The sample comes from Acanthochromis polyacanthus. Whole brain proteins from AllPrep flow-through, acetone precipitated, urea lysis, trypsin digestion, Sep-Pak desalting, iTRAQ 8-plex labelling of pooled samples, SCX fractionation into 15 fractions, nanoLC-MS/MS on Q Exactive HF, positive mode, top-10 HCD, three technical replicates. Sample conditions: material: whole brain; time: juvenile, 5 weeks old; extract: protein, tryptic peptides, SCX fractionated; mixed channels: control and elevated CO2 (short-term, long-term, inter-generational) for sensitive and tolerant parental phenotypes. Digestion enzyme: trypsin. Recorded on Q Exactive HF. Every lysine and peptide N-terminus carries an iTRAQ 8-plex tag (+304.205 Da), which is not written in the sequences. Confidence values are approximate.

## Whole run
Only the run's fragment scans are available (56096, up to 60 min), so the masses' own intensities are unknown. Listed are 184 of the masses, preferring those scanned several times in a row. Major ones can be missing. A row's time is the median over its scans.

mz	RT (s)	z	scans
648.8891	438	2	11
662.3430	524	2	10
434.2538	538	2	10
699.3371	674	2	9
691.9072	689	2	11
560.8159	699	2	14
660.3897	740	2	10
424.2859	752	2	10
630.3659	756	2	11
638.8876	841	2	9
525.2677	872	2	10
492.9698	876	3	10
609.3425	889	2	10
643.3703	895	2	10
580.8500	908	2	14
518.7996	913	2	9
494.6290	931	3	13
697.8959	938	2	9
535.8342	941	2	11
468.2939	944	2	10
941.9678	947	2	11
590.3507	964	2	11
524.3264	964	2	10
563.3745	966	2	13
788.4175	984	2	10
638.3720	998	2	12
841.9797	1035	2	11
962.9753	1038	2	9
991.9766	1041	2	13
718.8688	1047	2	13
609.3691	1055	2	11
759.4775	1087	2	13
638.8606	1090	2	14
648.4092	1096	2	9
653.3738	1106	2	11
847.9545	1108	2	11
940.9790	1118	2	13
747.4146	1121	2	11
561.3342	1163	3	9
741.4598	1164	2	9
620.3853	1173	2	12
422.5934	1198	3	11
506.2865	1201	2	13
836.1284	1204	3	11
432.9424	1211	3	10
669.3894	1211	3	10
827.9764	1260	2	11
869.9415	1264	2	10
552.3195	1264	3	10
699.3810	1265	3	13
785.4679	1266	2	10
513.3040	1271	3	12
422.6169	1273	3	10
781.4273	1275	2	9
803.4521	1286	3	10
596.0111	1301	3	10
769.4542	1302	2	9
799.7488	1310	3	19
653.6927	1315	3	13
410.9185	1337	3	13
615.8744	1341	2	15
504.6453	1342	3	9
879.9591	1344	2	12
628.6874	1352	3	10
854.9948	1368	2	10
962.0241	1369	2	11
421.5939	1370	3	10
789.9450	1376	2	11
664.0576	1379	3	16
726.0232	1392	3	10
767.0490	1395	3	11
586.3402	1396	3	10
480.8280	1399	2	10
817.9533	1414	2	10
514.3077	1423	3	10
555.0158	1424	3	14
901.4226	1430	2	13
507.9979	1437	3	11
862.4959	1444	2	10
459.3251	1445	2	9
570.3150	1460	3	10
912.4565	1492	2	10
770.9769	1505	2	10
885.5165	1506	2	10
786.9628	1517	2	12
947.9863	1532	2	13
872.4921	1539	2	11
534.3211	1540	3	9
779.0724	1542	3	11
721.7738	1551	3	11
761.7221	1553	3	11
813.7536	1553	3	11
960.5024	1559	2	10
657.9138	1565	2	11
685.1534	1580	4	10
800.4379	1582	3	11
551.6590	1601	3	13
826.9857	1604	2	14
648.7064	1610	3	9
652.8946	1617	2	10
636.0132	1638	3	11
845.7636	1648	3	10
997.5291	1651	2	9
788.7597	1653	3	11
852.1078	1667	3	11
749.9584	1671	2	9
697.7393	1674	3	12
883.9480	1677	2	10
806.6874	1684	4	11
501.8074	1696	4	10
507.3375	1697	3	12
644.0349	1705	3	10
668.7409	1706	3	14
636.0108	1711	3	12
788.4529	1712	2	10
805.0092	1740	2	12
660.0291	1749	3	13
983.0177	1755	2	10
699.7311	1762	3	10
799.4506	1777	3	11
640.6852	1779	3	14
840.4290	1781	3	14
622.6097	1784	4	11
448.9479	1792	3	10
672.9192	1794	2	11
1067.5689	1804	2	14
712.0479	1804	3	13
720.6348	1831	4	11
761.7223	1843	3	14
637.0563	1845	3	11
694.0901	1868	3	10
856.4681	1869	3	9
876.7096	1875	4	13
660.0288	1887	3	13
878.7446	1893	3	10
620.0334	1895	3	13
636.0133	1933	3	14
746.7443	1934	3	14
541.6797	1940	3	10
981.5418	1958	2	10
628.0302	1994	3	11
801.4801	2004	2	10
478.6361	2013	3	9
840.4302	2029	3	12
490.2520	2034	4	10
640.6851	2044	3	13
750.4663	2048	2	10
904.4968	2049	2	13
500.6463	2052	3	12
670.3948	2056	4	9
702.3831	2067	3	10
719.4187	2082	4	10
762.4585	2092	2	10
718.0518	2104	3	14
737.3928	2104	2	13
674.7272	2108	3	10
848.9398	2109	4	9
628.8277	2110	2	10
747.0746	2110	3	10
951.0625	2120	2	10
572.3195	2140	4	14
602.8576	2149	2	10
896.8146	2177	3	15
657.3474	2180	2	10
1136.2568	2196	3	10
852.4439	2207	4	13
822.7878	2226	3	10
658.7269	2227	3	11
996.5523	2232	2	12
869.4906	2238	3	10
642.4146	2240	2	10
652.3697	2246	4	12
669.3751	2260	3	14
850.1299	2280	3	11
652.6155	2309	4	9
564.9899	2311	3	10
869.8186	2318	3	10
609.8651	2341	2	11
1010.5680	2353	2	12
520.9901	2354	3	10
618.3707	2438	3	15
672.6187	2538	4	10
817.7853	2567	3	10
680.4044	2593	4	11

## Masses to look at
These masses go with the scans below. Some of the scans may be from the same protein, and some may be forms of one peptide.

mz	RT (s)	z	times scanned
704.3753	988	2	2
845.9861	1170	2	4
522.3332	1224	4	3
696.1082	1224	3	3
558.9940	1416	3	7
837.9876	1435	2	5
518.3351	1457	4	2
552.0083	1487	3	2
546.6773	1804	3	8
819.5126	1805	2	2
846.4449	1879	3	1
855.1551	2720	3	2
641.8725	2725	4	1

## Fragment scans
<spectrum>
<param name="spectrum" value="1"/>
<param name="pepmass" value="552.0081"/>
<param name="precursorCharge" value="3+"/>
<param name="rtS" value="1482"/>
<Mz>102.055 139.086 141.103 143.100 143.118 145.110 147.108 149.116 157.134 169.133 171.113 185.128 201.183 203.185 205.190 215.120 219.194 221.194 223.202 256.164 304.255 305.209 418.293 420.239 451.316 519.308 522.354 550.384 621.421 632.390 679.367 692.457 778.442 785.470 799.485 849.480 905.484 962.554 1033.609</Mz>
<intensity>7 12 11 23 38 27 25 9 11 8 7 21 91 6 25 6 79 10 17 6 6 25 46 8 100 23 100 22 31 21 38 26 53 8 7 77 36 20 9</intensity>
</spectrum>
Top candidate: IM[Oxidation]GGVALAVAK [high]
Source protein: Hemoglobin, alpha embryonic 5 (A0A3Q1EWQ7) (or a close relative)
Peak identities:
y1: 451.316
y2: 522.354
y3: 621.421
y4: 692.457
b1: 418.293
b4: 679.367
b5: 778.442
b6: 849.480
b7: 962.554
b8: 1033.609
internal VA-28: 143.118
internal AL-28: 157.134
internal VA: 171.113
internal AL: 185.128
internal ALA: 256.164
whole tag: 305.209

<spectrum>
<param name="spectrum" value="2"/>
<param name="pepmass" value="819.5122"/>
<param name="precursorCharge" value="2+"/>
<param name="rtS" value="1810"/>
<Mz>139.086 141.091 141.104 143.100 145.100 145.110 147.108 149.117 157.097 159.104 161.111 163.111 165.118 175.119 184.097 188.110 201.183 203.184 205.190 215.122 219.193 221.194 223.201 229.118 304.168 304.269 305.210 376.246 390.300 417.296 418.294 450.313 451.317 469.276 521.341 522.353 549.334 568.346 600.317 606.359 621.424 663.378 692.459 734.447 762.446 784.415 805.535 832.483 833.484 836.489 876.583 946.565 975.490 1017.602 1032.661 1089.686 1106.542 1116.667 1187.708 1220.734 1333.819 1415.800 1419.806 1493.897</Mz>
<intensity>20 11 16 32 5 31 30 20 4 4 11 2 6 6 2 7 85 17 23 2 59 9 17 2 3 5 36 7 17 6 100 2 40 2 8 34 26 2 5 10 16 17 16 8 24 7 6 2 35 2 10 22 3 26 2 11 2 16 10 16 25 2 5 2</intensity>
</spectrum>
Relative to scan 1, this peptide measures about 15.99 Da lighter. Shared peaks include scan 1's b1, y1, y2, y3 and y4. Shifted by that mass: scan 1's b4 to 663.378, b5 to 762.446, b6 to 833.484, b7 to 946.565, b8 to 1017.602.
Top candidate: IMGGVALAVAK [high]
Source protein: Hemoglobin, alpha embryonic 5 (A0A3Q1EWQ7) (or a close relative)
Peak identities:
y1: 451.317
y2: 522.353
y3: 621.424
y4: 692.459
y5: 805.535
y6: 876.583
y8: 1032.661
y9: 1089.686
y10: 1220.734
b1: 418.294
b2: 549.334
b3: 606.359
b4: 663.378
b5: 762.446
b6: 833.484
b7: 946.565
b8: 1017.602
b9: 1116.667
b10: 1187.708
a1: 390.300
a2: 521.341
a5: 734.447
internal GV: 157.097
whole tag: 305.210

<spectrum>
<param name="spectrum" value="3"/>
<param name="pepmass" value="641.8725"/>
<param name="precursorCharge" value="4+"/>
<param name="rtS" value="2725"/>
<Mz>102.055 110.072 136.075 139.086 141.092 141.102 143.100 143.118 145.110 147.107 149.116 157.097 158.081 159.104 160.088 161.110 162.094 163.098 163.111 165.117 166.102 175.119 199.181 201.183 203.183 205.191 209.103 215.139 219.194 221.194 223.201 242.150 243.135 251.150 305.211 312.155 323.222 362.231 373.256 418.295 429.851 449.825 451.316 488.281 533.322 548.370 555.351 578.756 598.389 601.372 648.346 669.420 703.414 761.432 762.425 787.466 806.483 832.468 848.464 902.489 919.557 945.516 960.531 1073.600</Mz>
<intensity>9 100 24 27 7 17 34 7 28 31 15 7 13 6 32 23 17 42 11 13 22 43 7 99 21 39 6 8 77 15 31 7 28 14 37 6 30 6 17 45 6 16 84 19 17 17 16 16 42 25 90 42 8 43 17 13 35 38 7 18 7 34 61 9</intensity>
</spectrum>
Top candidate: IDDLAAGLLELSELHAFK isolated at M+1 [high]
Source protein: Hemoglobin, alpha embryonic 5 (A0A3Q1EWQ7) (or a close relative)
Peak identities:
y1: 451.316
y2: 598.389
y3: 669.420
y4: 806.483
y5: 919.557
b1: 418.295
b2: 533.322
b3: 648.346
b4: 761.432
b5: 832.468
b7: 960.531
b8: 1073.600
internal AGL: 242.150
Imm-E: 102.055
Imm-H: 110.072
whole tag: 305.211

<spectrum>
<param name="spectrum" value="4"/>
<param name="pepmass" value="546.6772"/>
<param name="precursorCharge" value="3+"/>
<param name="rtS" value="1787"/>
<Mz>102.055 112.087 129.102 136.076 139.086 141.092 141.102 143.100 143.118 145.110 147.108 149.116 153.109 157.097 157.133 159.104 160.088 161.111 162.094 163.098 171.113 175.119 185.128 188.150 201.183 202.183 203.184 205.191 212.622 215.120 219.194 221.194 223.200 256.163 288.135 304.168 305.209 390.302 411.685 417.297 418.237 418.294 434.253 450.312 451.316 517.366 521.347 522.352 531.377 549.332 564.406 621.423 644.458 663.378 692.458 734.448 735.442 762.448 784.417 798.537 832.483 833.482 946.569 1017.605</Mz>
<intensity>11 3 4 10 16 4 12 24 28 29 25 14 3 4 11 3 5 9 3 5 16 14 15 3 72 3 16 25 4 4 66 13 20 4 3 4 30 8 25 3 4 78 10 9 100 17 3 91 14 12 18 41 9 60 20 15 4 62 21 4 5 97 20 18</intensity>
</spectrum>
Same neutral mass as scan 2, at another charge and at about the same time. Recurring here: that scan's b5, b6, b7, b8, y1, y2, y3 and y4.
Top candidate: IMGGVALAVAK [high]
Source protein: Hemoglobin, alpha embryonic 5 (A0A3Q1EWQ7) (or a close relative)
Peak identities:
y1: 451.316
y2: 522.352
y3: 621.423
y4: 692.458
b1: 418.294
b2: 549.332
b4: 663.378
b5: 762.448
b6: 833.482
b7: 946.569
b8: 1017.605
a1: 390.302
a2: 521.347
a5: 734.448
internal GV-28: 129.102
internal VA-28: 143.118
internal GV: 157.097
internal AL-28: 157.133
internal VA: 171.113
internal AL: 185.128
internal ALA: 256.163
whole tag: 305.209

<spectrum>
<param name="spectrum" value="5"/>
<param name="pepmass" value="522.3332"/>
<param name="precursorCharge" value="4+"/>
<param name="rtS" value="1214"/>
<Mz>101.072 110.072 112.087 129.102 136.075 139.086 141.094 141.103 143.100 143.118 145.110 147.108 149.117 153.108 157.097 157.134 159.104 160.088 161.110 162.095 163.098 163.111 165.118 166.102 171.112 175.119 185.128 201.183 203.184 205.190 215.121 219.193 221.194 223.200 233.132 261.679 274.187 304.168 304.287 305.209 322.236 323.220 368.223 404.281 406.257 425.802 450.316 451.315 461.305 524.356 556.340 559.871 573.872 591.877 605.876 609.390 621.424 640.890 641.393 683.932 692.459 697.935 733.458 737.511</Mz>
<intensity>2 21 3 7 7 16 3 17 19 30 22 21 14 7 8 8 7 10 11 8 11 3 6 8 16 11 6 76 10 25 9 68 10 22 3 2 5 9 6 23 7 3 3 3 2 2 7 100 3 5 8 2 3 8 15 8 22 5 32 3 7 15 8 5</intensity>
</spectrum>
Compared with scan 1, this peptide measures about 432.30 Da heavier. The peaks in common include that scan's y1, y3 and y4.
Top candidate: KIM[Oxidation]GGVALAVAK [high]
Source protein: Hemoglobin, alpha embryonic 5 (A0A3Q1EWQ7) (or a close relative)
Peak identities:
y1: 451.315
y2(2+): 261.679
y3: 621.424
y4: 692.459
b1: 737.511
b2(2+): 425.802
b5(2+): 556.340
b6(2+): 605.876
b7(2+): 641.393
b8(2+): 697.935
b9(2+): 733.458
whole tag: 305.209

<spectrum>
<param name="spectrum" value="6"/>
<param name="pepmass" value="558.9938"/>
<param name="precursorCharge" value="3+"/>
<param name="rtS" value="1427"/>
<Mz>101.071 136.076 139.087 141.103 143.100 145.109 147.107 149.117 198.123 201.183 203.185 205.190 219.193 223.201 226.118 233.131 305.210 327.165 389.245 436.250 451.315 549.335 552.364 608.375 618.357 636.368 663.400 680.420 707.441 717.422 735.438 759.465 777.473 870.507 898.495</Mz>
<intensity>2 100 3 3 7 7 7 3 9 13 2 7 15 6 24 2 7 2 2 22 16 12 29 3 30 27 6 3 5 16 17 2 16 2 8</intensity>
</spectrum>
Top candidate: MLSVYPQTK [high]
Source protein: Hemoglobin, alpha embryonic 5 (A0A3Q1EWQ7) (or a close relative)
Peak identities:
y1: 451.315
y2: 552.364
y3: 680.420
y4: 777.473
y4(2+): 389.245
b1: 436.250
b2: 549.335
b3: 636.368
b4: 735.438
b5: 898.495
y3-17: 663.400
y4-18: 759.465
b3-18: 618.357
b4-18: 717.422
a3: 608.375
a4: 707.441
a5: 870.507
internal PQ-28: 198.123
internal PQ: 226.118
internal PQT: 327.165
Imm-Q: 101.071
Imm-Y: 136.076
whole tag: 305.210

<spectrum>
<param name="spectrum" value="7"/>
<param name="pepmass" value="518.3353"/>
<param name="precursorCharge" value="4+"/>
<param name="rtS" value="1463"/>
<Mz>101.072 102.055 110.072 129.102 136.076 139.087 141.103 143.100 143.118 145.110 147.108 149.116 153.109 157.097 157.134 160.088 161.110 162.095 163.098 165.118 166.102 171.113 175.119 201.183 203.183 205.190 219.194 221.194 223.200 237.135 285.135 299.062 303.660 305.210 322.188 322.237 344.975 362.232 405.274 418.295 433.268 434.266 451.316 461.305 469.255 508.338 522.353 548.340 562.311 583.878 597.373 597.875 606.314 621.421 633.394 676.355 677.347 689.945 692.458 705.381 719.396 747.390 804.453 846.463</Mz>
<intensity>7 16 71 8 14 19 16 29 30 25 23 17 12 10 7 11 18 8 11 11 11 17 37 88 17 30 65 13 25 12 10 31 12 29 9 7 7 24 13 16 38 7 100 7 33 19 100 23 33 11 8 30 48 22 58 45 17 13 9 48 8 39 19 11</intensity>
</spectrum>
Relative to scan 5, the neutral mass is about 15.99 Da lighter. Shared peaks include scan 5's y1, y3 and y4. Moved by the same mass, divided by the ion's charge: that scan's b5(2+) to 548.340, b6(2+) to 597.875, b7(2+) to 633.394.
Top candidate: KIMGGVALAVAK [high]
Source protein: Hemoglobin, alpha embryonic 5 (A0A3Q1EWQ7) (or a close relative)
Peak identities:
y1: 451.316
y2: 522.353
y3: 621.421
y4: 692.458
b5(2+): 548.340
b6(2+): 597.875
b7(2+): 633.394
whole tag: 305.210
Looks chimeric with: GAENAVVHFFR (3+, m/z 517.62): y1 175.119, y2 322.188, b2 433.268, y3 469.255, b3 562.311, y4 606.314, b4 676.355, y5 705.381, b5 747.390, y6 804.453, b6 846.463

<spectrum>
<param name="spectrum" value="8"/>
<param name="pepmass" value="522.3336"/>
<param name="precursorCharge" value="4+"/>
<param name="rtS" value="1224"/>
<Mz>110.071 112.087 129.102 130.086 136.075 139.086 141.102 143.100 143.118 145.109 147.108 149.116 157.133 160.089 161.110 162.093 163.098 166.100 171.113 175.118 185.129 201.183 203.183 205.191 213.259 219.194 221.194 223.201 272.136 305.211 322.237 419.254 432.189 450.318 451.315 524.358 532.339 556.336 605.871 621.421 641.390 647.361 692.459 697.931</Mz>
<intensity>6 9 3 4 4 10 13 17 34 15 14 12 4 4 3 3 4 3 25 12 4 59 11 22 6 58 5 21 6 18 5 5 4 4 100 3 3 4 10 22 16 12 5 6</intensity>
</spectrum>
The same precursor as scan 5 and at about the same time. Shared peaks include scan 5's b5(2+), b6(2+), b7(2+), b8(2+), y1, y3 and y4.
Top candidate: KIM[Oxidation]GGVALAVAK [high]
Source protein: Hemoglobin, alpha embryonic 5 (A0A3Q1EWQ7) (or a close relative)
Peak identities:
y1: 451.315
y3: 621.421
y4: 692.459
b5(2+): 556.336
b6(2+): 605.871
b7(2+): 641.390
b8(2+): 697.931
whole tag: 305.211

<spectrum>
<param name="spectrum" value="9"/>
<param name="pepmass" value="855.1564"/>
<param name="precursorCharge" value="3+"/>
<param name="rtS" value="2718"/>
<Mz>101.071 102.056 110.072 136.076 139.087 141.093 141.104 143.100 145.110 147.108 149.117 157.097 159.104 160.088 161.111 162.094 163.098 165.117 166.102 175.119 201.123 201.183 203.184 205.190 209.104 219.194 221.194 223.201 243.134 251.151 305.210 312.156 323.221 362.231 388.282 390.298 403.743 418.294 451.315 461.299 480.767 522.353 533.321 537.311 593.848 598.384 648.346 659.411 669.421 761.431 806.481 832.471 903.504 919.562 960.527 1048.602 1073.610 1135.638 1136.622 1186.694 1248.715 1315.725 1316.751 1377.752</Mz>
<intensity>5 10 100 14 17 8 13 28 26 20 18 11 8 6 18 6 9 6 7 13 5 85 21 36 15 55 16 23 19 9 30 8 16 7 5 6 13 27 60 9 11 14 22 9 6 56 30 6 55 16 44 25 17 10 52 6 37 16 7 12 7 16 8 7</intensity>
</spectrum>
Top candidate: IDDLAAGLLELSELHAFK [high]
Source protein: Hemoglobin, alpha embryonic 5 (A0A3Q1EWQ7) (or a close relative)
Peak identities:
y1: 451.315
y2: 598.384
y3: 669.421
y4: 806.481
y4(2+): 403.743
y5: 919.562
y6: 1048.602
y7: 1135.638
y8: 1248.715
y9: 1377.752
b1: 418.294
b2: 533.321
b3: 648.346
b4: 761.431
b5: 832.471
b6: 903.504
b7: 960.527
b8: 1073.610
b9: 1186.694
b10: 1315.725
a1: 390.298
internal LS: 201.123
internal HA: 209.104
internal LE: 243.134
internal LH: 251.151
Imm-E: 102.056
Imm-H: 110.072
whole tag: 305.210

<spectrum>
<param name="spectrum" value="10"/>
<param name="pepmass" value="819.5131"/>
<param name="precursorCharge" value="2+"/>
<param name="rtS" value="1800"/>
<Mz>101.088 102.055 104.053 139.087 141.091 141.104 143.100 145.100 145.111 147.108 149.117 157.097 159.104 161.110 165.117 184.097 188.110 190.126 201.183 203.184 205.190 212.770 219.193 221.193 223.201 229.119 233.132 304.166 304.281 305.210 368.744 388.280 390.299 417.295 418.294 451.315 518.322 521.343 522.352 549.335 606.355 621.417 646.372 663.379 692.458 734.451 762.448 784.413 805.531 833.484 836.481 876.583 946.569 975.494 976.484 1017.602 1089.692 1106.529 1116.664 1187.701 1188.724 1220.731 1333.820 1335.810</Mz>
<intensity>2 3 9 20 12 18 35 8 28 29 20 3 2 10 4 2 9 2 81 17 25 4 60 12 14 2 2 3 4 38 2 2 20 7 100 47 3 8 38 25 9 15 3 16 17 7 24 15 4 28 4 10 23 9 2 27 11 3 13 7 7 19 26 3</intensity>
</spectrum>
Same precursor as scan 2 and at about the same time. Recurring here: scan 2's y1, y2, y3, y4, y5, y6, y9 and y10.
Top candidate: IMGGVALAVAK [high]
Source protein: Hemoglobin, alpha embryonic 5 (A0A3Q1EWQ7) (or a close relative)
Peak identities:
y1: 451.315
y2: 522.352
y3: 621.417
y4: 692.458
y5: 805.531
y6: 876.583
y9: 1089.692
y10: 1220.731
b1: 418.294
b2: 549.335
b3: 606.355
b4: 663.379
b5: 762.448
b6: 833.484
b7: 946.569
b8: 1017.602
b9: 1116.664
b10: 1187.701
a1: 390.299
a2: 521.343
a5: 734.451
internal GV: 157.097
Imm-M: 104.053
whole tag: 305.210

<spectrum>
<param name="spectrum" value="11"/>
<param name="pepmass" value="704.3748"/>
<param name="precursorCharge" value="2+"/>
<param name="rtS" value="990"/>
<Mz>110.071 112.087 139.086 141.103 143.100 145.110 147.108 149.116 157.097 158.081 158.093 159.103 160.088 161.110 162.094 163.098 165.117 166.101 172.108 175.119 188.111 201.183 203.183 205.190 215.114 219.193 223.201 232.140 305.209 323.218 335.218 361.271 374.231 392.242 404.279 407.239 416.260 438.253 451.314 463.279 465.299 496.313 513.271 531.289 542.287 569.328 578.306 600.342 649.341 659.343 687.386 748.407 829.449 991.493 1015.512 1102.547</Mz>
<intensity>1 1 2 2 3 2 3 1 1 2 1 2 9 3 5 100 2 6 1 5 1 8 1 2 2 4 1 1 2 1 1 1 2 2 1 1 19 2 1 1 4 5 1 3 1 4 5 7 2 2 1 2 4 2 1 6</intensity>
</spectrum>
Top candidate: SADAVGADALGR isolated at M+1 [fairly high]
Source protein: Hemoglobin, alpha embryonic 5 (A0A3Q1EWQ7) (or a close relative)
Peak identities:
y1: 175.119
y2: 232.140
y4: 416.260
y5: 531.289
y7: 659.343
y9: 829.449
y11: 1015.512
b1: 392.242
b2: 463.279
b3: 578.306
b4: 649.341
b5: 748.407
b8: 991.493
y1-17: 158.093
y2-17: 215.114
y5-18: 513.271
Imm-R-17: 112.087
whole tag: 305.209

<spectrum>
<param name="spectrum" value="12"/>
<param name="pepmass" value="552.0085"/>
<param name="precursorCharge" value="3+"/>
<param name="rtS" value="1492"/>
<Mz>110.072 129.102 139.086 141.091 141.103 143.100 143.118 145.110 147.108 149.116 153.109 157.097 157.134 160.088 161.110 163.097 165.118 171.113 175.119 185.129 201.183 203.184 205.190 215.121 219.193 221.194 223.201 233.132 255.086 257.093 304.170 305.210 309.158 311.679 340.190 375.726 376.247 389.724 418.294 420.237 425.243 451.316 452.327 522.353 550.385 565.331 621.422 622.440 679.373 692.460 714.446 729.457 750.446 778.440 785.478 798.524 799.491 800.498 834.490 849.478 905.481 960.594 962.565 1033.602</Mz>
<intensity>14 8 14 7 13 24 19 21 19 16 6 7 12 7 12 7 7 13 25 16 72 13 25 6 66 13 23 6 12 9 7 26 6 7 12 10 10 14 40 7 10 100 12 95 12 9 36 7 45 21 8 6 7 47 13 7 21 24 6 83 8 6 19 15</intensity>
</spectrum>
The same precursor as scan 1 and at about the same time. Shared peaks include scan 1's b5, b6, b7, b8, y1, y2, y3 and y4.
Top candidate: IM[Oxidation]GGVALAVAK [high]
Source protein: Hemoglobin, alpha embryonic 5 (A0A3Q1EWQ7) (or a close relative)
Peak identities:
y1: 451.316
y2: 522.353
y3: 621.422
y4: 692.460
b1: 418.294
b2: 565.331
b4: 679.373
b5: 778.440
b6: 849.478
b7: 962.565
b8: 1033.602
b5-64: 714.446
b6-64: 785.478
a5: 750.446
internal GV-28: 129.102
internal VA-28: 143.118
internal GV: 157.097
internal AL-28: 157.134
internal VA: 171.113
internal AL: 185.129
whole tag: 305.210

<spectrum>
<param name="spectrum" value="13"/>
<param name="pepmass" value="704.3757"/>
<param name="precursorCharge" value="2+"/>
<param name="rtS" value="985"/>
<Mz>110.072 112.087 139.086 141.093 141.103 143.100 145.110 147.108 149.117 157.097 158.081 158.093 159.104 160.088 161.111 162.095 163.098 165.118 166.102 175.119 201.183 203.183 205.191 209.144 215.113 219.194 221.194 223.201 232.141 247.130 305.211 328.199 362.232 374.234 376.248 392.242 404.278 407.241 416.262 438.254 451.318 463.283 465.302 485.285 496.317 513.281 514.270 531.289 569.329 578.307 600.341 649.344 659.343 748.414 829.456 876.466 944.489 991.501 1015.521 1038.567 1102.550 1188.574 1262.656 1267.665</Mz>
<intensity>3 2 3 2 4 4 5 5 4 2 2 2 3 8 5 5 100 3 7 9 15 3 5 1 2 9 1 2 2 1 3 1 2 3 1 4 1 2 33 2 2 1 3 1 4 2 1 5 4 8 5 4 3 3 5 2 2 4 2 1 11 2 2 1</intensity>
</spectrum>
Top candidate: SADAVGADALGR isolated at M+1 [fairly high]
Source protein: Hemoglobin, alpha embryonic 5 (A0A3Q1EWQ7) (or a close relative)
Peak identities:
y1: 175.119
y2: 232.141
y4: 416.262
y5: 531.289
y7: 659.343
y9: 829.456
y10: 944.489
y11: 1015.521
b1: 392.242
b2: 463.283
b3: 578.307
b4: 649.344
b5: 748.414
b7: 876.466
b8: 991.501
y1-17: 158.093
y2-17: 215.113
y3-17: 328.199
y5-18: 513.281
y5-17: 514.270
Imm-R-17: 112.087
whole tag: 305.211

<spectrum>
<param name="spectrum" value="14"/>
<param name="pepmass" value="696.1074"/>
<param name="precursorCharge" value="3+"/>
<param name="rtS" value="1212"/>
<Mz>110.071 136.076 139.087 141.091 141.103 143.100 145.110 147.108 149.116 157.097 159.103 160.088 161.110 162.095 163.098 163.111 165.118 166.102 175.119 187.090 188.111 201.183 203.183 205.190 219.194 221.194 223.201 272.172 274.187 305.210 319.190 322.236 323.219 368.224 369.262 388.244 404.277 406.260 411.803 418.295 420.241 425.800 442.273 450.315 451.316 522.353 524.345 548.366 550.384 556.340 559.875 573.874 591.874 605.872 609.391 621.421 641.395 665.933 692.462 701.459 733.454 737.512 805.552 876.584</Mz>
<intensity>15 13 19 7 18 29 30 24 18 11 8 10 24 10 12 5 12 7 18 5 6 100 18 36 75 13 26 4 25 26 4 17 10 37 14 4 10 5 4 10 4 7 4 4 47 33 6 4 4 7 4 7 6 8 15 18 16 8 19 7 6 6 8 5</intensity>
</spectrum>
Same neutral mass as scan 5, at another charge and at about the same time. The peaks in common include scan 5's b2(2+), b5(2+), b6(2+), b7(2+), b9(2+), y1, y3 and y4.
Top candidate: KIM[Oxidation]GGVALAVAK [high]
Source protein: Hemoglobin, alpha embryonic 5 (A0A3Q1EWQ7) (or a close relative)
Peak identities:
y1: 451.316
y2: 522.353
y3: 621.421
y4: 692.462
y5: 805.552
y6: 876.584
b1: 737.512
b1(2+): 369.262
b2(2+): 425.800
b5(2+): 556.340
b6(2+): 605.872
b7(2+): 641.395
b9(2+): 733.454
whole tag: 305.210

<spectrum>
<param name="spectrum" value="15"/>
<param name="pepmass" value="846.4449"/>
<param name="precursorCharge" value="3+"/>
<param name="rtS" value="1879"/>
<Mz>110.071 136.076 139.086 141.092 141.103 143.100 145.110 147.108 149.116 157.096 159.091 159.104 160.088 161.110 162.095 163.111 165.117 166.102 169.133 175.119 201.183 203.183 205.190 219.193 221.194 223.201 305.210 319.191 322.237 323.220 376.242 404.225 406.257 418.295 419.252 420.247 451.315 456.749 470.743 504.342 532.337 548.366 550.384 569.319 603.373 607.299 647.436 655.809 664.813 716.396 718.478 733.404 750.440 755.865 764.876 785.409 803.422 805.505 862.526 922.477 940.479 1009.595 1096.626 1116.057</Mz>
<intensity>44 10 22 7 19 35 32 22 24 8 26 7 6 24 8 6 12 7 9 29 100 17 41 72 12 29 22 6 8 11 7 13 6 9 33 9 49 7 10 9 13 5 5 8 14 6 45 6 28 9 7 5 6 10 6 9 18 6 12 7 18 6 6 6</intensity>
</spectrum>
Top candidate: TYFSHWSDLSFGSAPVK [high]
Source protein: Hemoglobin, alpha embryonic 5 (A0A3Q1EWQ7) (or a close relative)
Peak identities:
y1: 451.315
y2: 550.384
y3: 647.436
y4: 718.478
y5: 805.505
y6: 862.526
y7: 1009.595
y8: 1096.626
b1: 406.257
b2: 569.319
b3: 716.396
b4: 803.422
b5: 940.479
b5(2+): 470.743
b7(2+): 607.299
b8(2+): 664.813
b10(2+): 764.876
b4-18: 785.409
b5-18: 922.477
b8-18(2+): 655.809
b10-18(2+): 755.865
Imm-H: 110.071
Imm-Y: 136.076
Imm-W: 159.091
whole tag: 305.210

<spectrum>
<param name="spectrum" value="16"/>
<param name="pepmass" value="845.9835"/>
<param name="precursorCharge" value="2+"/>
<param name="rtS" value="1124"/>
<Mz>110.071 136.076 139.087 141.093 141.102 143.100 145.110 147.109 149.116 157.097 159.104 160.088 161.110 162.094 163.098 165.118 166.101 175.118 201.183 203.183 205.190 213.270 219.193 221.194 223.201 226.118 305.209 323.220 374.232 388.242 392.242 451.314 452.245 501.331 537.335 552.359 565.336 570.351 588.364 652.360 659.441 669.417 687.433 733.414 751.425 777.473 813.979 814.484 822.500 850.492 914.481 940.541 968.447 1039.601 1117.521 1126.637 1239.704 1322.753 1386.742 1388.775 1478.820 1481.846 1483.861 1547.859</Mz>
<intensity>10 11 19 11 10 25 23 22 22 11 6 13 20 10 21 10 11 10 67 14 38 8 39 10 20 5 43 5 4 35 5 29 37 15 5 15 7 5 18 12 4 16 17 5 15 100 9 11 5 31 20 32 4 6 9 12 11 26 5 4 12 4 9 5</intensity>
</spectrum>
Against scan 6, the neutral mass is about 15.99 Da heavier. The peaks in common include scan 6's y1, y2 and y4. Moved by the same mass: scan 6's b1 to 452.245, b2 to 565.336, b3 to 652.360, b4 to 751.425, b5 to 914.481.
Top candidate: M[Oxidation]LSVYPQTK [high]
Source protein: Hemoglobin, alpha embryonic 5 (A0A3Q1EWQ7) (or a close relative)
Peak identities:
y1: 451.314
y2: 552.359
y4: 777.473
y5: 940.541
y6: 1039.601
y7: 1126.637
y8: 1239.704
b1: 452.245
b2: 565.336
b3: 652.360
b4: 751.425
b5: 914.481
b2-64: 501.331
b3-64: 588.364
b4-64: 687.433
b4-18: 733.414
b5-64: 850.492
a2: 537.335
precursor-64(2+): 813.979
Imm-Y: 136.076
whole tag: 305.209
precursor-64(2+)+i: 814.484

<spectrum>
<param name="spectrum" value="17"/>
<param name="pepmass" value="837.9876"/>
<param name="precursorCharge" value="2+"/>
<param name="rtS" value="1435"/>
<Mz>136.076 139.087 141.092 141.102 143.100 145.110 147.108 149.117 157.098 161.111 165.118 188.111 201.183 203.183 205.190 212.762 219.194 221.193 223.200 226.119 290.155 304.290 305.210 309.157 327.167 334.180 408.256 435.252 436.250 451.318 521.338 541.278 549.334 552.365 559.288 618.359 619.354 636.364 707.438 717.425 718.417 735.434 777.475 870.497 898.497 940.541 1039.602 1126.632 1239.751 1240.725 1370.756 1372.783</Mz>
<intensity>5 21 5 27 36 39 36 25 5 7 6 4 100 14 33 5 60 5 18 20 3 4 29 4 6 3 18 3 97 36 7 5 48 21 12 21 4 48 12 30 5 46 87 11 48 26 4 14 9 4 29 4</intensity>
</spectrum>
Same neutral mass as scan 6, at another charge and at about the same time. Recurring here: that scan's b1, b2, b3, b4, b5, y1, y2 and y4.
Top candidate: MLSVYPQTK [high]
Source protein: Hemoglobin, alpha embryonic 5 (A0A3Q1EWQ7) (or a close relative)
Peak identities:
y1: 451.318
y2: 552.365
y4: 777.475
y5: 940.541
y6: 1039.602
y7: 1126.632
b1: 436.250
b2: 549.334
b3: 636.364
b4: 735.434
b5: 898.497
b3-18: 618.359
b4-18: 717.425
a1: 408.256
a2: 521.338
a4: 707.438
a5: 870.497
internal PQ: 226.119
internal PQT-18: 309.157
internal PQT: 327.167
Imm-Y: 136.076
whole tag: 305.210

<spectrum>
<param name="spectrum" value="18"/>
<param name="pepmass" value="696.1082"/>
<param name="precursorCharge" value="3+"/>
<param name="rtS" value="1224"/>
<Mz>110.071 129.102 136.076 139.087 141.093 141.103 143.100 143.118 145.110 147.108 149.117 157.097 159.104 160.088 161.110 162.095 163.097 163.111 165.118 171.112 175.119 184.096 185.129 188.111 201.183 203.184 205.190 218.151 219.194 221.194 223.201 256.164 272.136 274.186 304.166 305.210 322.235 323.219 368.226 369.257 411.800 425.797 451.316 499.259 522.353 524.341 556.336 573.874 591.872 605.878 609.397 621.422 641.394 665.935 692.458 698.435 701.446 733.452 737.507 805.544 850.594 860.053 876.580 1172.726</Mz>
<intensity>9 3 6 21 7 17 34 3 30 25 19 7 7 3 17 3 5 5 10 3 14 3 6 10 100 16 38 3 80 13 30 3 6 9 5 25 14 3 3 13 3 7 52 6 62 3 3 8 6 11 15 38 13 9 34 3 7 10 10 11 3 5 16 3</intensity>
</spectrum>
The same neutral mass as scan 5, in a different charge state and at about the same time. Shared peaks include that scan's b2(2+), b5(2+), b6(2+), b7(2+), b9(2+), y1, y3 and y4.
Top candidate: KIM[Oxidation]GGVALAVAK [high]
Source protein: Hemoglobin, alpha embryonic 5 (A0A3Q1EWQ7) (or a close relative)
Peak identities:
y1: 451.316
y2: 522.353
y3: 621.422
y4: 692.458
y5: 805.544
y6: 876.580
b1: 737.507
b1(2+): 369.257
b2: 850.594
b2(2+): 425.797
b5(2+): 556.336
b6(2+): 605.878
b7(2+): 641.394
b9(2+): 733.452
y10-64: 1172.726
internal ALA: 256.164
whole tag: 305.210

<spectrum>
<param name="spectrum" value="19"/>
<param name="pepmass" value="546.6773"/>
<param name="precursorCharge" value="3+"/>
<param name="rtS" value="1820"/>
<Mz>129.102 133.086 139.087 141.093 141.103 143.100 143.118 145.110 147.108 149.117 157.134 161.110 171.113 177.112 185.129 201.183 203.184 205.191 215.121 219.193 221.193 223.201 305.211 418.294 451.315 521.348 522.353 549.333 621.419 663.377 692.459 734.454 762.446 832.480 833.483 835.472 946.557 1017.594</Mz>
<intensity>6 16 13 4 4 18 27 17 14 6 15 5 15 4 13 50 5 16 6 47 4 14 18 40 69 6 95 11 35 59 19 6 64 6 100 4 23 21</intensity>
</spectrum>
Same neutral mass as scan 2, in a different charge state and at about the same time. Shared peaks include scan 2's b5, b6, b7, b8, y1, y2, y3 and y4.
Top candidate: IMGGVALAVAK [high]
Source protein: Hemoglobin, alpha embryonic 5 (A0A3Q1EWQ7) (or a close relative)
Peak identities:
y1: 451.315
y2: 522.353
y3: 621.419
y4: 692.459
b1: 418.294
b2: 549.333
b4: 663.377
b5: 762.446
b6: 833.483
b7: 946.557
b8: 1017.594
a5: 734.454
internal VA-28: 143.118
internal AL-28: 157.134
internal VA: 171.113
internal AL: 185.129
whole tag: 305.211

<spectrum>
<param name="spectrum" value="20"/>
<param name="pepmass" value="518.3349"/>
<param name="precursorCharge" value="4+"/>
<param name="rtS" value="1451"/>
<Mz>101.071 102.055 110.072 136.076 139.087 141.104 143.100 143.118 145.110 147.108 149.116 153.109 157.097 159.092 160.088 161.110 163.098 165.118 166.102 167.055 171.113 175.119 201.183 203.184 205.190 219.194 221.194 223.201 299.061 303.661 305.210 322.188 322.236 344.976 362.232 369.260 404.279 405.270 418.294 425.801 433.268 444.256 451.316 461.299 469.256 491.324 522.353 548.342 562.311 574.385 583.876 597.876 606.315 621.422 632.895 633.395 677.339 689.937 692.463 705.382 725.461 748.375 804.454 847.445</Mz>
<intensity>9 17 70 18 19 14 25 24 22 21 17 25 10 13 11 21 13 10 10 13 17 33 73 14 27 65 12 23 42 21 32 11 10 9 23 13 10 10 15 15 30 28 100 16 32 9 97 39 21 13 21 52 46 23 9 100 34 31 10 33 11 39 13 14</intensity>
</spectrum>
The same precursor as scan 7 and at about the same time. Shared peaks include that scan's b5(2+), b6(2+), b7(2+), y1, y2, y3 and y4.
Top candidate: KIMGGVALAVAK [high]
Source protein: Hemoglobin, alpha embryonic 5 (A0A3Q1EWQ7) (or a close relative)
Peak identities:
y1: 451.316
y2: 522.353
y3: 621.422
y4: 692.463
b1(2+): 369.260
b2(2+): 425.801
b3(2+): 491.324
b5(2+): 548.342
b6(2+): 597.876
b7(2+): 633.395
b8(2+): 689.937
b9(2+): 725.461
whole tag: 305.210
Looks chimeric with: GAENAVVHFFR (3+, m/z 517.62): y1 175.119, y2 322.188, b2 433.268, y3 469.256, b3 562.311, y4 606.315, y5 705.382, y6 804.454

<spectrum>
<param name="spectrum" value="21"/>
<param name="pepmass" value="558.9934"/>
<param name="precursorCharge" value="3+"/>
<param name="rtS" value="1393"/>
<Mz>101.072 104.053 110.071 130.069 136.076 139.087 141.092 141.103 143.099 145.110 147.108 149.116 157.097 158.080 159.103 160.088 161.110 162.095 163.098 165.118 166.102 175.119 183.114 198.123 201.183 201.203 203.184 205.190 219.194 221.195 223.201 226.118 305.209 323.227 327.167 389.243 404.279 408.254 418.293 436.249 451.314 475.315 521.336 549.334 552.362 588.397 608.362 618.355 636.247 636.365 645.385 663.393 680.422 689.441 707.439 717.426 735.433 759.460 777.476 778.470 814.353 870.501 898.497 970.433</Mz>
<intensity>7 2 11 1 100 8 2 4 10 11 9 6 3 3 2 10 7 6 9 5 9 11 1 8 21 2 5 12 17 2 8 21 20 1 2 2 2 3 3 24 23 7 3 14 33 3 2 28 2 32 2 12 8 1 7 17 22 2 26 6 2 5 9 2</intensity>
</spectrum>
Same precursor as scan 6. Recurring here: that scan's b3, b4, b5, y1, y2, y3, y4 and y4(2+).
Top candidate: MLSVYPQTK [high]
Source protein: Hemoglobin, alpha embryonic 5 (A0A3Q1EWQ7) (or a close relative)
Peak identities:
y1: 451.314
y2: 552.362
y3: 680.422
y4: 777.476
y4(2+): 389.243
b1: 436.249
b2: 549.334
b3: 636.365
b4: 735.433
b5: 898.497
y3-17: 663.393
y4-18: 759.460
b3-18: 618.355
b4-18: 717.426
a1: 408.254
a2: 521.336
a4: 707.439
a5: 870.501
internal PQ-28: 198.123
internal PQ: 226.118
Imm-Q: 101.072
Imm-M: 104.053
Imm-Y: 136.076
whole tag: 305.209

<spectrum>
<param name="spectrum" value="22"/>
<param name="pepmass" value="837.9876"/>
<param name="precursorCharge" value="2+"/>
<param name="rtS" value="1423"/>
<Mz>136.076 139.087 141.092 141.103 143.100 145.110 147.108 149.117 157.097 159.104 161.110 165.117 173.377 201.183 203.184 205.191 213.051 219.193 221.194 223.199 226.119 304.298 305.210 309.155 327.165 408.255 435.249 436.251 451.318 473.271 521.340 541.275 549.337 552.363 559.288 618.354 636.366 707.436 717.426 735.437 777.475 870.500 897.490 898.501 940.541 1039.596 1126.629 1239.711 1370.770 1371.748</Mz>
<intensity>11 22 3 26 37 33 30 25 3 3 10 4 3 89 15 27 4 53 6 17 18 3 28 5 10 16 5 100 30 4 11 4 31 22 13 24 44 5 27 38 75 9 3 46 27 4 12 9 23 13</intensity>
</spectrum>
The same precursor as scan 17 and at about the same time. Shared peaks include scan 17's b4, b5, y1, y2, y4, y5, y6 and y7.
Top candidate: MLSVYPQTK [high]
Source protein: Hemoglobin, alpha embryonic 5 (A0A3Q1EWQ7) (or a close relative)
Peak identities:
y1: 451.318
y2: 552.363
y4: 777.475
y5: 940.541
y6: 1039.596
y7: 1126.629
y8: 1239.711
b1: 436.251
b2: 549.337
b3: 636.366
b4: 735.437
b5: 898.501
b3-18: 618.354
b4-18: 717.426
a1: 408.255
a2: 521.340
a4: 707.436
a5: 870.500
internal PQ: 226.119
internal PQT-18: 309.155
internal PQT: 327.165
Imm-Y: 136.076
whole tag: 305.210

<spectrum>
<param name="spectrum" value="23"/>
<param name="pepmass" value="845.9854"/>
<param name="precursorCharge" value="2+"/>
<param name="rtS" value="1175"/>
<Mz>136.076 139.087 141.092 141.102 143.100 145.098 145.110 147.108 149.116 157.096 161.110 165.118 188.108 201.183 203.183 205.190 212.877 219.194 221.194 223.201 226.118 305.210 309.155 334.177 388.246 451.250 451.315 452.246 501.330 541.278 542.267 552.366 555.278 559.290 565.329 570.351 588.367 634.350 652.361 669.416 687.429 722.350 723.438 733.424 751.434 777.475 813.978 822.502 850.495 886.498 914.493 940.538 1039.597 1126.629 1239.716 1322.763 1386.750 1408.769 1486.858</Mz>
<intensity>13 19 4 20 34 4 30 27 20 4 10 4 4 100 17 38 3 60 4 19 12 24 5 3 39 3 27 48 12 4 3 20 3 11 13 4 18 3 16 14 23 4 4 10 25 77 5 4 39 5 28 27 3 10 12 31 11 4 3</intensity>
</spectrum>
Same precursor as scan 16. Shared peaks include that scan's b5, y1, y2, y4, y5, y6, y7 and y8.
Top candidate: M[Oxidation]LSVYPQTK [high]
Source protein: Hemoglobin, alpha embryonic 5 (A0A3Q1EWQ7) (or a close relative)
Peak identities:
y1: 451.315
y2: 552.366
y4: 777.475
y5: 940.538
y6: 1039.597
y7: 1126.629
y8: 1239.716
b1: 452.246
b2: 565.329
b3: 652.361
b4: 751.434
b5: 914.493
b2-64: 501.330
b3-64: 588.367
b3-18: 634.350
b4-64: 687.429
b4-18: 733.424
b5-64: 850.495
a4: 723.438
a5: 886.498
precursor-64(2+): 813.978
Imm-Y: 136.076
whole tag: 305.210

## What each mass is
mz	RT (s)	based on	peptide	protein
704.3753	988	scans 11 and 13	SADAVGADALGR isolated at M+1	Hemoglobin, alpha embryonic 5 (A0A3Q1EWQ7) (or a close relative)
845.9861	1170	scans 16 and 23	M[Oxidation]LSVYPQTK	Hemoglobin, alpha embryonic 5 (A0A3Q1EWQ7) (or a close relative)
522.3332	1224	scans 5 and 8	KIM[Oxidation]GGVALAVAK	Hemoglobin, alpha embryonic 5 (A0A3Q1EWQ7) (or a close relative)
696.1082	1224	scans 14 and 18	KIM[Oxidation]GGVALAVAK	Hemoglobin, alpha embryonic 5 (A0A3Q1EWQ7) (or a close relative)
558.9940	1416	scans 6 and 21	MLSVYPQTK	Hemoglobin, alpha embryonic 5 (A0A3Q1EWQ7) (or a close relative)
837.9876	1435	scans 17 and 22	MLSVYPQTK	Hemoglobin, alpha embryonic 5 (A0A3Q1EWQ7) (or a close relative)
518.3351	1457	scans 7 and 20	KIMGGVALAVAK	Hemoglobin, alpha embryonic 5 (A0A3Q1EWQ7) (or a close relative)
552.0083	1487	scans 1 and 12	IM[Oxidation]GGVALAVAK	Hemoglobin, alpha embryonic 5 (A0A3Q1EWQ7) (or a close relative)
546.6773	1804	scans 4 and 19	IMGGVALAVAK	Hemoglobin, alpha embryonic 5 (A0A3Q1EWQ7) (or a close relative)
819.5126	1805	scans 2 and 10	IMGGVALAVAK	Hemoglobin, alpha embryonic 5 (A0A3Q1EWQ7) (or a close relative)
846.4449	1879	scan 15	TYFSHWSDLSFGSAPVK	Hemoglobin, alpha embryonic 5 (A0A3Q1EWQ7) (or a close relative)
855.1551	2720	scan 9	IDDLAAGLLELSELHAFK	Hemoglobin, alpha embryonic 5 (A0A3Q1EWQ7) (or a close relative)
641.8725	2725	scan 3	IDDLAAGLLELSELHAFK isolated at M+1	Hemoglobin, alpha embryonic 5 (A0A3Q1EWQ7) (or a close relative)

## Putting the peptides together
- Scans 1, 2, 3, 4, 5, 6, 7, 8, 9, 10, 11, 12, 13, 14, 15, 16, 17, 18, 19, 20, 21, 22 and 23: 6 peptides of Hemoglobin, alpha embryonic 5 (A0A3Q1EWQ7). These scans cover residues 21-58 and 63-92 of its 202 residues.